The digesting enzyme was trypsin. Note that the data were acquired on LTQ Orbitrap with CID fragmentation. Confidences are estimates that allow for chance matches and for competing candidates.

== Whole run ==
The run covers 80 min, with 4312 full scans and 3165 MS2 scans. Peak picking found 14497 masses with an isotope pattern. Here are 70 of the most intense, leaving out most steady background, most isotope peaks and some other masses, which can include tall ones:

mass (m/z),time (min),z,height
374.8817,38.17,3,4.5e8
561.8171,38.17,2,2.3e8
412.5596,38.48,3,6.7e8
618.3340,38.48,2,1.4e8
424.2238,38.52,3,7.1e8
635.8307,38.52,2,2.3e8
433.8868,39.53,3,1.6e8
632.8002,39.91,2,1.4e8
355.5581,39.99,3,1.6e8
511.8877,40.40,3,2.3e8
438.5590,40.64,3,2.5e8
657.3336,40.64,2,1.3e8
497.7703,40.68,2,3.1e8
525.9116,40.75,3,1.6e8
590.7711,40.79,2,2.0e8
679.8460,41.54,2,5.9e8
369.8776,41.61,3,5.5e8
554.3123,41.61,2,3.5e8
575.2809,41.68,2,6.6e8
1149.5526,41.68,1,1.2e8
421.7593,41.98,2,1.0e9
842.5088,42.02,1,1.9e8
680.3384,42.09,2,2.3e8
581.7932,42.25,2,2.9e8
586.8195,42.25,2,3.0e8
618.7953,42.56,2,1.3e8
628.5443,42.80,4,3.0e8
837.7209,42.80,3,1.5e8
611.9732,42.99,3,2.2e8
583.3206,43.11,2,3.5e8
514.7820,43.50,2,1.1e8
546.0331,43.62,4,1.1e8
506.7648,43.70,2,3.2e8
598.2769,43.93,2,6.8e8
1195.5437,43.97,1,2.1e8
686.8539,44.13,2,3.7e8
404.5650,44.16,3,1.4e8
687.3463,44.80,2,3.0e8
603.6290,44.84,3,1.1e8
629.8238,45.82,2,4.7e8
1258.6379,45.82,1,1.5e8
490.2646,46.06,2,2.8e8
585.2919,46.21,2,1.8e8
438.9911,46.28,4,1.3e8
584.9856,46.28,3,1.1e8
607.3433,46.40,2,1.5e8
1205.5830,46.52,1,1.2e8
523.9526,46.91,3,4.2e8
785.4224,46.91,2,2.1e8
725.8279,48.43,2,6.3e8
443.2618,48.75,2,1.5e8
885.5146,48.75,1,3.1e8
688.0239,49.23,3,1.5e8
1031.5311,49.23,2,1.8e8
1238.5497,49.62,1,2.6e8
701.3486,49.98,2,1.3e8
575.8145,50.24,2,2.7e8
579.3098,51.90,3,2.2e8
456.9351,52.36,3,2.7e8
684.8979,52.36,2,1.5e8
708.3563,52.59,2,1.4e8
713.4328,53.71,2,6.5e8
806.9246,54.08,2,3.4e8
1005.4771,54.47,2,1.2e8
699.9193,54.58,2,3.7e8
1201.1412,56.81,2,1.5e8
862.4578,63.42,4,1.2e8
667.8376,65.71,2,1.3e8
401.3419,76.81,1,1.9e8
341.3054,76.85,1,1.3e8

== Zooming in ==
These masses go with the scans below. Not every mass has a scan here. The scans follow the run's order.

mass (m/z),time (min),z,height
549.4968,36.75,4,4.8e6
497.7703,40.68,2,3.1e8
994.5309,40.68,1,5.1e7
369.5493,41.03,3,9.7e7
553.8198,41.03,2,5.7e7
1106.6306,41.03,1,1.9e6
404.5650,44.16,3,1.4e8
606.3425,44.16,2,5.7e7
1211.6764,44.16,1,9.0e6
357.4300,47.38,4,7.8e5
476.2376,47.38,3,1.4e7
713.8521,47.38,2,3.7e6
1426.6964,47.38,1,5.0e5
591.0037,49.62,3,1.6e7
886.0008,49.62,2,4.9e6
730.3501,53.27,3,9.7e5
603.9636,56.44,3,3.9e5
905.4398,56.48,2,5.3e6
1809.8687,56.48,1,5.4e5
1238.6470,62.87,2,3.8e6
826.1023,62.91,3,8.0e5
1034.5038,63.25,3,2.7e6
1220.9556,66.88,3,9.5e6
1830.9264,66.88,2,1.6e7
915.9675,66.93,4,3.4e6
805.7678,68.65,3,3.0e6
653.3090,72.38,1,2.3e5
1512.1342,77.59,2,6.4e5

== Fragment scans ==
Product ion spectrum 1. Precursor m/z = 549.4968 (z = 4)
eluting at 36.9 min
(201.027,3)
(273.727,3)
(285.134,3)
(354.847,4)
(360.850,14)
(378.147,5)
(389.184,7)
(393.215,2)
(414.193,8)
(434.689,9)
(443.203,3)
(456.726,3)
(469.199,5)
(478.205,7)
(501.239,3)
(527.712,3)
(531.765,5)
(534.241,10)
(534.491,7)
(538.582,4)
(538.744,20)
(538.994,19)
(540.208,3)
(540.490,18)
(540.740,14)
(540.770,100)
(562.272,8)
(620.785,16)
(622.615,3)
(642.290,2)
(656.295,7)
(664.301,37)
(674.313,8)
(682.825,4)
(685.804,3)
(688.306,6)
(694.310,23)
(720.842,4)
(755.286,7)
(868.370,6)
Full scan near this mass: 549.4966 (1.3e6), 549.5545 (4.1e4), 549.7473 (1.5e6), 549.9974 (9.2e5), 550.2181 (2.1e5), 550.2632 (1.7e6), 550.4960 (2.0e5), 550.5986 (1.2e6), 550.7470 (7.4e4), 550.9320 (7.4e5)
Ions assigned:
- 456.726: y8++
- 540.770: y10++
- 360.850: y10+++
- 620.785: y11++
- 414.193: y11+++
- 664.301: y12++
- 443.203: y12+++
- 720.842: y13++
- 534.241: y14+++
- 622.615: y16+++
- 656.295: y17+++
- 694.310: y18+++
- 755.286: b6
- 378.147: b6++
- 868.370: b7
- 434.689: b7++
- 478.205: b8++
- 531.765: y10-H2O++
- 469.199: b8-H2O++
Match: [+43.0058]-ANTHQC[+57.0215]LSC[+57.0215]PAASRPGC[+57.0215]HK
Probability correct: 70%

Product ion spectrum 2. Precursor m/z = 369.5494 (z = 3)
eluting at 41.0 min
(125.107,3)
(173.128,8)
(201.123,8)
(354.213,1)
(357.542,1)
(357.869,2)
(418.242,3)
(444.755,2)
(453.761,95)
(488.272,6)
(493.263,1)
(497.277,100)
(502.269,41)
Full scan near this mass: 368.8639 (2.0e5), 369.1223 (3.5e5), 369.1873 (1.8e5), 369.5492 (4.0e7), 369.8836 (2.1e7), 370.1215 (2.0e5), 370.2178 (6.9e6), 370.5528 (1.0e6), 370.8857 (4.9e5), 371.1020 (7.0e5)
Ions assigned:
- 354.213: y6++
- 418.242: y7++
- 453.761: y8++
- 497.277: y9++
- 201.123: b2
- 444.755: y8-H2O++
- 488.272: y9-H2O++
- 173.128: a2
Match: LSAQFGSLRK
Probability correct: 90%

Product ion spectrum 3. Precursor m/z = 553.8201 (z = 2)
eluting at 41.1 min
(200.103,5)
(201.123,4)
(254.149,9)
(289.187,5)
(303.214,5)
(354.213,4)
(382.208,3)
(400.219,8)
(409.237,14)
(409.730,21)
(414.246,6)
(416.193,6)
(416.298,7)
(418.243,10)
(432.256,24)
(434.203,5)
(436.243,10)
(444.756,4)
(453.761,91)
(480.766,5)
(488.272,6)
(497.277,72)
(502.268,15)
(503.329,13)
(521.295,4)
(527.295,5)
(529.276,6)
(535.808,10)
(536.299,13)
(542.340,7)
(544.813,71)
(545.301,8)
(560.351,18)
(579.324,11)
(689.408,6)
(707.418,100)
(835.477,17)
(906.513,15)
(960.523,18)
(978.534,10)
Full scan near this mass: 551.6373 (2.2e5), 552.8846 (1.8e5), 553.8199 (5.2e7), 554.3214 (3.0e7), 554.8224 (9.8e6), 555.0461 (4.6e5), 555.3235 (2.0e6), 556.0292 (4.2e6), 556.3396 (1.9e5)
Same neutral mass as scan 2, at another charge and at about the same time. The peaks in common include that scan's b2, y6++, y7++, y8++ and y9++.
Ions assigned:
- 303.214: y2
- 416.298: y3
- 503.329: y4
- 560.351: y5
- 707.418: y6
- 354.213: y6++
- 835.477: y7
- 418.243: y7++
- 906.513: y8
- 453.761: y8++
- 497.277: y9++
- 201.123: b2
- 400.219: b4
- 960.523: b9
- 480.766: b9++
- 542.340: y5-H2O
- 689.408: y6-H2O
- 409.237: y7-H2O++
- 409.730: y7-NH3++
- 444.756: y8-H2O++
- 488.272: y9-H2O++
- 254.149: b3-H2O
- 382.208: b4-H2O
- 529.276: b5-H2O
- 544.813: p-H2O++
- 545.301: p-NH3++
- 200.103: internal AQ
- 414.246: internal GSLR
- 434.203: internal SAQF
Match: LSAQFGSLRK
Probability correct: 99%

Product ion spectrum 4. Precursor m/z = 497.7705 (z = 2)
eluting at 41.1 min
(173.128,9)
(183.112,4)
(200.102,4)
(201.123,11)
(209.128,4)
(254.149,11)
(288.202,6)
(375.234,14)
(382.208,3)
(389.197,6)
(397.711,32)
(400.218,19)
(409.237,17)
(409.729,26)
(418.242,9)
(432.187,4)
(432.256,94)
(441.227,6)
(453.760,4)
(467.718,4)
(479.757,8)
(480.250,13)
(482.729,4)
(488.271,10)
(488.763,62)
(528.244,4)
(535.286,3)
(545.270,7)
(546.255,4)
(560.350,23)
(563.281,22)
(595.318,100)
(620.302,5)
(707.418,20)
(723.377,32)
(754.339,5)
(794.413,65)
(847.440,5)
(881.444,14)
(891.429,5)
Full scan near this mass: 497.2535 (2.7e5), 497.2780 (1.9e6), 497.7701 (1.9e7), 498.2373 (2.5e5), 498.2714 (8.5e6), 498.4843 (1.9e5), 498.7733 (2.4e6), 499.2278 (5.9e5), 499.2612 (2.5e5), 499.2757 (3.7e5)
Ions assigned:
- 288.202: y2
- 375.234: y3
- 432.256: y4
- 595.318: y5
- 723.377: y6
- 794.413: y7
- 397.711: y7++
- 881.444: y8
- 441.227: y8++
- 201.123: b2
- 400.218: b4
- 563.281: b5
- 620.302: b6
- 389.197: y7-NH3++
- 183.112: b2-H2O
- 254.149: b3-H2O
- 382.208: b4-H2O
- 545.270: b5-H2O
- 546.255: b5-NH3
- 173.128: a2
- 535.286: a5
- 488.763: p-H2O++
- 200.102: internal AQ
Match: LSAQYGSLR
Probability correct: 99%

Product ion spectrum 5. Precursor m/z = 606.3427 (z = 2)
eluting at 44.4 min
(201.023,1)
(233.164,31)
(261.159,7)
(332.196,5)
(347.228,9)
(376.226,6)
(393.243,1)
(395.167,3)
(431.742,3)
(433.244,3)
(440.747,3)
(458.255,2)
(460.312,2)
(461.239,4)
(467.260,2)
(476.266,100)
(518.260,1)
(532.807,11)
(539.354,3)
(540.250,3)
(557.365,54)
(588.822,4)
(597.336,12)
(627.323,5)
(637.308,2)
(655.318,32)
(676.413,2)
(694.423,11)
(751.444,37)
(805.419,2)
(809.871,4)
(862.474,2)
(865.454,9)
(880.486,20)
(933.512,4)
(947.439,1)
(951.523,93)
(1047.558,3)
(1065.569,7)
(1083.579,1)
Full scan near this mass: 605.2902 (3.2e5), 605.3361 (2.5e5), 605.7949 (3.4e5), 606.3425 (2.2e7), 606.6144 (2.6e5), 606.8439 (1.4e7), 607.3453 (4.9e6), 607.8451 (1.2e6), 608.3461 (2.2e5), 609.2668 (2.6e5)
Ions assigned:
- 347.228: y3
- 460.312: y4
- 557.365: y5
- 694.423: y6
- 751.444: y7
- 376.226: y7++
- 880.486: y8
- 440.747: y8++
- 951.523: y9
- 476.266: y9++
- 532.807: y10++
- 261.159: b2
- 332.196: b3
- 461.239: b4
- 518.260: b5
- 655.318: b6
- 865.454: b8
- 1065.569: b10
- 539.354: y5-H2O
- 676.413: y6-H2O
- 862.474: y8-H2O
- 431.742: y8-H2O++
- 933.512: y9-H2O
- 467.260: y9-H2O++
- 637.308: b6-H2O
- 1047.558: b10-H2O
- 233.164: a2
- 433.244: a4
- 627.323: a6
- 597.336: p-H2O++
- 395.167: internal AEGH
Match: FIAEGHPLSLK
Probability correct: 99%

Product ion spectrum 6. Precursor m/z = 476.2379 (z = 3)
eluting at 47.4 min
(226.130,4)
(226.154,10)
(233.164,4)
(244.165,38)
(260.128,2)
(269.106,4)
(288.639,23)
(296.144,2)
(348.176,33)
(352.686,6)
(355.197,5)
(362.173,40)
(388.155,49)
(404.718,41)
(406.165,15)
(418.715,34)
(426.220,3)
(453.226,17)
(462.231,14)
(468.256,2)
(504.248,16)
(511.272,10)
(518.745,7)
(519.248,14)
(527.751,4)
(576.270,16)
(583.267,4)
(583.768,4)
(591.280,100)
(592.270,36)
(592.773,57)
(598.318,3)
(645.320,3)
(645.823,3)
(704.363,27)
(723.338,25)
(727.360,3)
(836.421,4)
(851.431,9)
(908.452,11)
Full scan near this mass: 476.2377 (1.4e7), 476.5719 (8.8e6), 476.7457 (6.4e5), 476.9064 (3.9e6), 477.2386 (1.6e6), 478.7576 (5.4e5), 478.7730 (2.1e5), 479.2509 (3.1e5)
Ions assigned:
- 244.165: y2
- 504.248: y4
- 591.280: y5
- 296.144: y5++
- 704.363: y6
- 352.686: y6++
- 851.431: y7
- 426.220: y7++
- 908.452: y8
- 511.272: y9++
- 645.320: y11++
- 269.106: b2
- 406.165: b3
- 519.248: b4
- 260.128: b4++
- 576.270: b5
- 288.639: b5++
- 723.338: b6
- 362.173: b6++
- 836.421: b7
- 418.715: b7++
- 462.231: b8++
- 527.751: b9++
- 592.270: b10++
- 226.154: y2-H2O
- 355.197: y3-H2O
- 388.155: b3-H2O
- 453.226: b8-H2O++
- 518.745: b9-H2O++
- 583.267: b10-H2O++
- 583.768: b10-H2O++ iso1
- 645.823: y11++ iso1
Match: HMHIGFISMEPK
Probability correct: 99%

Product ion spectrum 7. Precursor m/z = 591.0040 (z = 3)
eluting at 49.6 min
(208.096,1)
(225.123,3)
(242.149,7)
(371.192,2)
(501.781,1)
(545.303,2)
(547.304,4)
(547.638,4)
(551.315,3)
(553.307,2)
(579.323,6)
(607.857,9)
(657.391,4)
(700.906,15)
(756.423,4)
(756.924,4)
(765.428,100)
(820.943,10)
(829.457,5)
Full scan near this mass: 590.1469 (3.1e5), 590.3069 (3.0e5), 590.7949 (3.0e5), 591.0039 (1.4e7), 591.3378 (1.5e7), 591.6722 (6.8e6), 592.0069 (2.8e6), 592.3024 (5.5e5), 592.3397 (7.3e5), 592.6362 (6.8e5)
Ions assigned:
- 545.303: y4
- 501.781: y8++
- 551.315: y9++
- 607.857: y10++
- 657.391: y11++
- 700.906: y12++
- 765.428: y13++
- 829.457: y14++
- 553.307: y14+++
- 242.149: b2
- 371.192: b3
- 756.423: y13-H2O++
- 820.943: y14-NH3++
- 225.123: b2-NH3
- 756.924: y13-H2O++ iso1
Match: LQESVIVEISKEQIR
Probability correct: 99%

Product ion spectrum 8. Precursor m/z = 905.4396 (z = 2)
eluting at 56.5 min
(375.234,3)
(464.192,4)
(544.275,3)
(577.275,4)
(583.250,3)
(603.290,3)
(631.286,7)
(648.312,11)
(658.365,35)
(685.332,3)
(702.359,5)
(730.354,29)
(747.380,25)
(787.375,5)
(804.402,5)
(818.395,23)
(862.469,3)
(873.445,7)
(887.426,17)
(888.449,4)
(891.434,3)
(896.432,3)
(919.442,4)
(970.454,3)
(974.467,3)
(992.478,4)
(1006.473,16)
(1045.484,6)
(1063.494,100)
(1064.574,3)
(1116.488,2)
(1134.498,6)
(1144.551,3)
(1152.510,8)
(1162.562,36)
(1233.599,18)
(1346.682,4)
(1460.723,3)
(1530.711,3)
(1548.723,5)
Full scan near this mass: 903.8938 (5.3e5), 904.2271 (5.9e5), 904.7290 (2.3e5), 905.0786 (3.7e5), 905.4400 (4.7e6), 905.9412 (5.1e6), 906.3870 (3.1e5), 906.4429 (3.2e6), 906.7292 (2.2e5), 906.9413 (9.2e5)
Ions assigned:
- 375.234: y3
- 658.365: y5
- 818.395: y6
- 919.442: y7
- 1006.473: y8
- 1063.494: y9
- 1162.562: y10
- 1233.599: y11
- 1346.682: y12
- 1460.723: y13
- 464.192: b3
- 577.275: b4
- 648.312: b5
- 747.380: b6
- 804.402: b7
- 891.434: b8
- 992.478: b9
- 1152.510: b10
- 1548.723: b13
- 1045.484: y9-H2O
- 1144.551: y10-H2O
- 631.286: b5-NH3
- 730.354: b6-NH3
- 787.375: b7-NH3
- 974.467: b9-H2O
- 1134.498: b10-H2O
- 1530.711: b13-H2O
- 896.432: p-H2O++
Match: WYNLAVGSTC[+57.0215]PWLSR
Probability correct: 99%

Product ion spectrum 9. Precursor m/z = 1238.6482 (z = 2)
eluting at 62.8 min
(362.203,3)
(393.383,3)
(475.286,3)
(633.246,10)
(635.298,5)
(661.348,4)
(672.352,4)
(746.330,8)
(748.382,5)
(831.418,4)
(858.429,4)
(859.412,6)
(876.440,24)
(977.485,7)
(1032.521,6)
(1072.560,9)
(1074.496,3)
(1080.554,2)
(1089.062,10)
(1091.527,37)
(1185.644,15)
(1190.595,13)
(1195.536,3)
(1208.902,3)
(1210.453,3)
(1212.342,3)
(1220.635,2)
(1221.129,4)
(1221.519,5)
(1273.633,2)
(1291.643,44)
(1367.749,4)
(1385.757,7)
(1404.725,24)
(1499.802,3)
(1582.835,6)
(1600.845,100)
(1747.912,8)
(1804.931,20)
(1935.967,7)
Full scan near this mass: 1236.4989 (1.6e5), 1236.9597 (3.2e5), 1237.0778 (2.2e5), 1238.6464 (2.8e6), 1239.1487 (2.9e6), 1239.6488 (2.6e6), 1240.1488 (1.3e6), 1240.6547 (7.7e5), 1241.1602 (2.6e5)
Ions assigned:
- 362.203: y3
- 475.286: y4
- 661.348: y6
- 977.485: y9
- 1091.527: y10
- 1190.595: y11
- 1291.643: y12
- 1404.725: y13
- 1747.912: y16
- 1804.931: y17
- 1935.967: y18
- 1032.521: y19++
- 1089.062: y20++
- 672.352: b5
- 876.440: b7
- 1072.560: b9
- 1185.644: b10
- 1385.757: b12
- 1499.802: b13
- 1600.845: b14
- 1074.496: y10-NH3
- 1273.633: y12-H2O
- 1080.554: y20-NH3++
- 858.429: b7-H2O
- 859.412: b7-NH3
- 1367.749: b12-H2O
- 1582.835: b14-H2O
Match: WILQMGFPVITVNTNTGEISQK
Probability correct: 99%

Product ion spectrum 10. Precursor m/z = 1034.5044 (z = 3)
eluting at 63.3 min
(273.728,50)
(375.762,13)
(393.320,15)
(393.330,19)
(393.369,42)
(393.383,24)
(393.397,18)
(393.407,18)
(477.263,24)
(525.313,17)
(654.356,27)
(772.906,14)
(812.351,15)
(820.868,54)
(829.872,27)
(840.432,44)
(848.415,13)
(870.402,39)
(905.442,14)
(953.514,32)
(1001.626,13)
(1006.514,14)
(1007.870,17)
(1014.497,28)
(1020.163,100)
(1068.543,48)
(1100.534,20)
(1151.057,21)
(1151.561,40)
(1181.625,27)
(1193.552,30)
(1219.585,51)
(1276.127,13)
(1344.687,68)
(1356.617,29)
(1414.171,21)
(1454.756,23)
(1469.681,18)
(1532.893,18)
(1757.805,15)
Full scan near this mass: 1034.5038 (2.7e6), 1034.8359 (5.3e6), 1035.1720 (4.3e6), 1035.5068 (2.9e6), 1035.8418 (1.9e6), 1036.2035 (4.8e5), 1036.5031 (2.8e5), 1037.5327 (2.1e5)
Ions assigned: no ion series assigned
Match: unknown

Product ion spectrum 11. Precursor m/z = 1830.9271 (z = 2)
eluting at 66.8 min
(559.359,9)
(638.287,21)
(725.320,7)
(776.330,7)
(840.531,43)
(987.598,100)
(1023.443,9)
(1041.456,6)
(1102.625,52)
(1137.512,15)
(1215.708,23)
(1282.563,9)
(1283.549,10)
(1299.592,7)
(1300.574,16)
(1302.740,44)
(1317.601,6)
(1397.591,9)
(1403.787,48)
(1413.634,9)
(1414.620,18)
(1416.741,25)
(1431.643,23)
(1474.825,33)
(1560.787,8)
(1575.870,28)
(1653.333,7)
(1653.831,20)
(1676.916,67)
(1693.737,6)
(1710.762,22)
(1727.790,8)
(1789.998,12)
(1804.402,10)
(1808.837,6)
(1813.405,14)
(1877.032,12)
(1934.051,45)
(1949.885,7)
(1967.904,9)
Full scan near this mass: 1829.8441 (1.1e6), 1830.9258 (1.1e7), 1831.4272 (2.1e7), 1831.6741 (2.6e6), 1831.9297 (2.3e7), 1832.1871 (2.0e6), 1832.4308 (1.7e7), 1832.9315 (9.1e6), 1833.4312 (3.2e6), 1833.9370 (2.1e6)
Ions assigned:
- 559.359: y4
- 840.531: y7
- 987.598: y8
- 1102.625: y9
- 1215.708: y10
- 1302.740: y11
- 1403.787: y12
- 1474.825: y13
- 1575.870: y14
- 1676.916: y15
- 1789.998: y16
- 1877.032: y17
- 1934.051: y18
- 1416.741: y26++
- 1560.787: y29++
- 1653.333: y31++
- 1041.456: b10
- 1317.601: b12
- 1431.643: b13
- 1727.790: b16
- 638.287: b6-NH3
- 725.320: b7-NH3
- 1023.443: b10-H2O
- 1137.512: b11-NH3
- 1299.592: b12-H2O
- 1300.574: b12-NH3
- 1413.634: b13-H2O
- 1414.620: b13-NH3
- 1710.762: b16-NH3
- 1967.904: b19-NH3
- 1653.831: y31++ iso1
Match: QNIGQNSSPDIYNPQAGSITTATSLDFPALWLLK
Probability correct: 99%

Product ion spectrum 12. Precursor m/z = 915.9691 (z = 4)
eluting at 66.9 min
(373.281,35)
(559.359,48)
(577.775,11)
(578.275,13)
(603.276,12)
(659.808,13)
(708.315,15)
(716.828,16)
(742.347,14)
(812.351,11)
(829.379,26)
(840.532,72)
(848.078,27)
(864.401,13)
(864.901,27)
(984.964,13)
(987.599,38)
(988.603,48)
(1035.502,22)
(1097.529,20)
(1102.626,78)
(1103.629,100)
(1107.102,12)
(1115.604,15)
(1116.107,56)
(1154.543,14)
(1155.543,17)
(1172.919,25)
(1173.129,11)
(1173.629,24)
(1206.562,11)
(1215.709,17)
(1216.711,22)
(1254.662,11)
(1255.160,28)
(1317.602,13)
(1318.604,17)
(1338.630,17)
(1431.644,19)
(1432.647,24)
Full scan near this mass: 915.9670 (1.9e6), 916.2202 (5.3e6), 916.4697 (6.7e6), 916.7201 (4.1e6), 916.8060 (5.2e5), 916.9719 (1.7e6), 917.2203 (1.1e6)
The same neutral mass as scan 11, at another charge and at about the same time. The peaks in common include that scan's b12, b13, y4, y7, y8, y9 and y10.
Ions assigned:
- 373.281: y3
- 559.359: y4
- 840.532: y7
- 987.599: y8
- 1102.626: y9
- 1215.709: y10
- 1115.604: y21++
- 742.347: b7
- 829.379: b8
- 1154.543: b11
- 1317.602: b12
- 1431.644: b13
- 1107.102: y21-NH3++
- 812.351: b8-NH3
- 603.276: internal PDIYN
- 1103.629: y9 iso1
- 1155.543: b11 iso1
- 1216.711: y10 iso1
- 1318.604: b12 iso1
- 1432.647: b13 iso1
Match: QNIGQNSSPDIYNPQAGSITTATSLDFPALWLLK
Probability correct: 90%

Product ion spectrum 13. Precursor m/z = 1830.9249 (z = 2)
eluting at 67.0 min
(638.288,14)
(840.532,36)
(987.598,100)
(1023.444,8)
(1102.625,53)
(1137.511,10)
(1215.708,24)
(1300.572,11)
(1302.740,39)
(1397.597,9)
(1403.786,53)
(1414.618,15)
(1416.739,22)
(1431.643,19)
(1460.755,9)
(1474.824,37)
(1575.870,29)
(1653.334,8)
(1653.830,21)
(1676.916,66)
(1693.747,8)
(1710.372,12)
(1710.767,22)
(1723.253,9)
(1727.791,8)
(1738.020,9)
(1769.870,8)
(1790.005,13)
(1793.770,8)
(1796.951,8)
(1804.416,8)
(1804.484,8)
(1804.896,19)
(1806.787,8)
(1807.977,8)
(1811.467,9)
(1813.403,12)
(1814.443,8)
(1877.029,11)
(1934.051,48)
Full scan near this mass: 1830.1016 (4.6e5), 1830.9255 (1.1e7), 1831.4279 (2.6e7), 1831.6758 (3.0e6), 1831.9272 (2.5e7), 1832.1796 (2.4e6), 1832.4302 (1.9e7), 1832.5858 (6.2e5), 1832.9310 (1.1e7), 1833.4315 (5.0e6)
The same precursor as scan 11 and at about the same time. Shared peaks include that scan's y13, y14, y15, y16, y17, y18, y26++ and y31++.
Ions assigned:
- 840.532: y7
- 987.598: y8
- 1102.625: y9
- 1215.708: y10
- 1302.740: y11
- 1403.786: y12
- 1474.824: y13
- 1575.870: y14
- 1676.916: y15
- 1790.005: y16
- 1877.029: y17
- 1934.051: y18
- 1416.739: y26++
- 1653.334: y31++
- 1431.643: b13
- 1727.791: b16
- 638.288: b6-NH3
- 1023.444: b10-H2O
- 1137.511: b11-NH3
- 1300.572: b12-NH3
- 1414.618: b13-NH3
- 1710.767: b16-NH3
- 1653.830: y31++ iso1
Match: QNIGQNSSPDIYNPQAGSITTATSLDFPALWLLK
Probability correct: 90%

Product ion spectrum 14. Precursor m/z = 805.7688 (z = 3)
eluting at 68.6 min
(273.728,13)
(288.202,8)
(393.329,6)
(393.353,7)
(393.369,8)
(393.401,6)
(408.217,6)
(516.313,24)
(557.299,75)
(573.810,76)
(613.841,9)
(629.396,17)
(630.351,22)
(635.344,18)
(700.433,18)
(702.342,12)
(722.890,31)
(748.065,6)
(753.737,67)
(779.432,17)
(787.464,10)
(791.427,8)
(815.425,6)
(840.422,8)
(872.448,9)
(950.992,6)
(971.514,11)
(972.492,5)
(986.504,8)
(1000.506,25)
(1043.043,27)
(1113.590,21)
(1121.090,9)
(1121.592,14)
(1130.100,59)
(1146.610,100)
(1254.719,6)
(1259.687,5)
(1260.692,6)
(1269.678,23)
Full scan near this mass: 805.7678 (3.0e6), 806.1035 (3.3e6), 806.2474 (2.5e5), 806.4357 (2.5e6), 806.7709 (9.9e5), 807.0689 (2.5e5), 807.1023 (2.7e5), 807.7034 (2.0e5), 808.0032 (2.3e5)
Ions assigned:
- 288.202: y2
- 516.313: y4
- 629.396: y5
- 700.433: y6
- 787.464: y7
- 1146.610: y10
- 573.810: y10++
- 1259.687: y11
- 630.351: y11++
- 722.890: y13++
- 779.432: y14++
- 1130.100: y20++
- 753.737: y20+++
- 971.514: b8
- 1269.678: b11
- 1121.090: y20-H2O++
- 1121.592: y20-NH3++
- 840.422: b7-H2O
- 702.342: internal PEFNTI
- 1260.692: y11 iso1
Match: [+43.0058]-IPEFNTIIGQLPDFSAIDLIR
Probability correct: 50%

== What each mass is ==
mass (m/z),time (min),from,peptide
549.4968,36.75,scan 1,[+43.0058]-ANTHQC[+57.0215]LSC[+57.0215]PAASRPGC[+57.0215]HK (uncertain)
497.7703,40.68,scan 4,LSAQYGSLR
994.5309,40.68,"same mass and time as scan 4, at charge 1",LSAQYGSLR
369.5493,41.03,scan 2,LSAQFGSLRK
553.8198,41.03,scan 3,LSAQFGSLRK
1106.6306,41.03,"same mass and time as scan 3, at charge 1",LSAQFGSLRK
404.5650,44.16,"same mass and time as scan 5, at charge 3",FIAEGHPLSLK
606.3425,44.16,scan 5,FIAEGHPLSLK
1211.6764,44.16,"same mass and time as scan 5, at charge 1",FIAEGHPLSLK
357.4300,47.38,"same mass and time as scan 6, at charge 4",HMHIGFISMEPK
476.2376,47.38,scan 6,HMHIGFISMEPK
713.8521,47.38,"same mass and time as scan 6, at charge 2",HMHIGFISMEPK
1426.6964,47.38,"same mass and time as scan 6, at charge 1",HMHIGFISMEPK
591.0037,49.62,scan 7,LQESVIVEISKEQIR
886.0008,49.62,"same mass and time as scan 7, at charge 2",LQESVIVEISKEQIR
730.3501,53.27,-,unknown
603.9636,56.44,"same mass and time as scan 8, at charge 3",WYNLAVGSTC[+57.0215]PWLSR
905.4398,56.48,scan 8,WYNLAVGSTC[+57.0215]PWLSR
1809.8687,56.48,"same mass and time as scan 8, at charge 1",WYNLAVGSTC[+57.0215]PWLSR
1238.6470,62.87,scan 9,WILQMGFPVITVNTNTGEISQK
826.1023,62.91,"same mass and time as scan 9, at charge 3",WILQMGFPVITVNTNTGEISQK
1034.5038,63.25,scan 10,unknown
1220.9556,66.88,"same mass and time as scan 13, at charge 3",QNIGQNSSPDIYNPQAGSITTATSLDFPALWLLK
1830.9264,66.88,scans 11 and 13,QNIGQNSSPDIYNPQAGSITTATSLDFPALWLLK
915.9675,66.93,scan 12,QNIGQNSSPDIYNPQAGSITTATSLDFPALWLLK
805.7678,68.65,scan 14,[+43.0058]-IPEFNTIIGQLPDFSAIDLIR (uncertain)
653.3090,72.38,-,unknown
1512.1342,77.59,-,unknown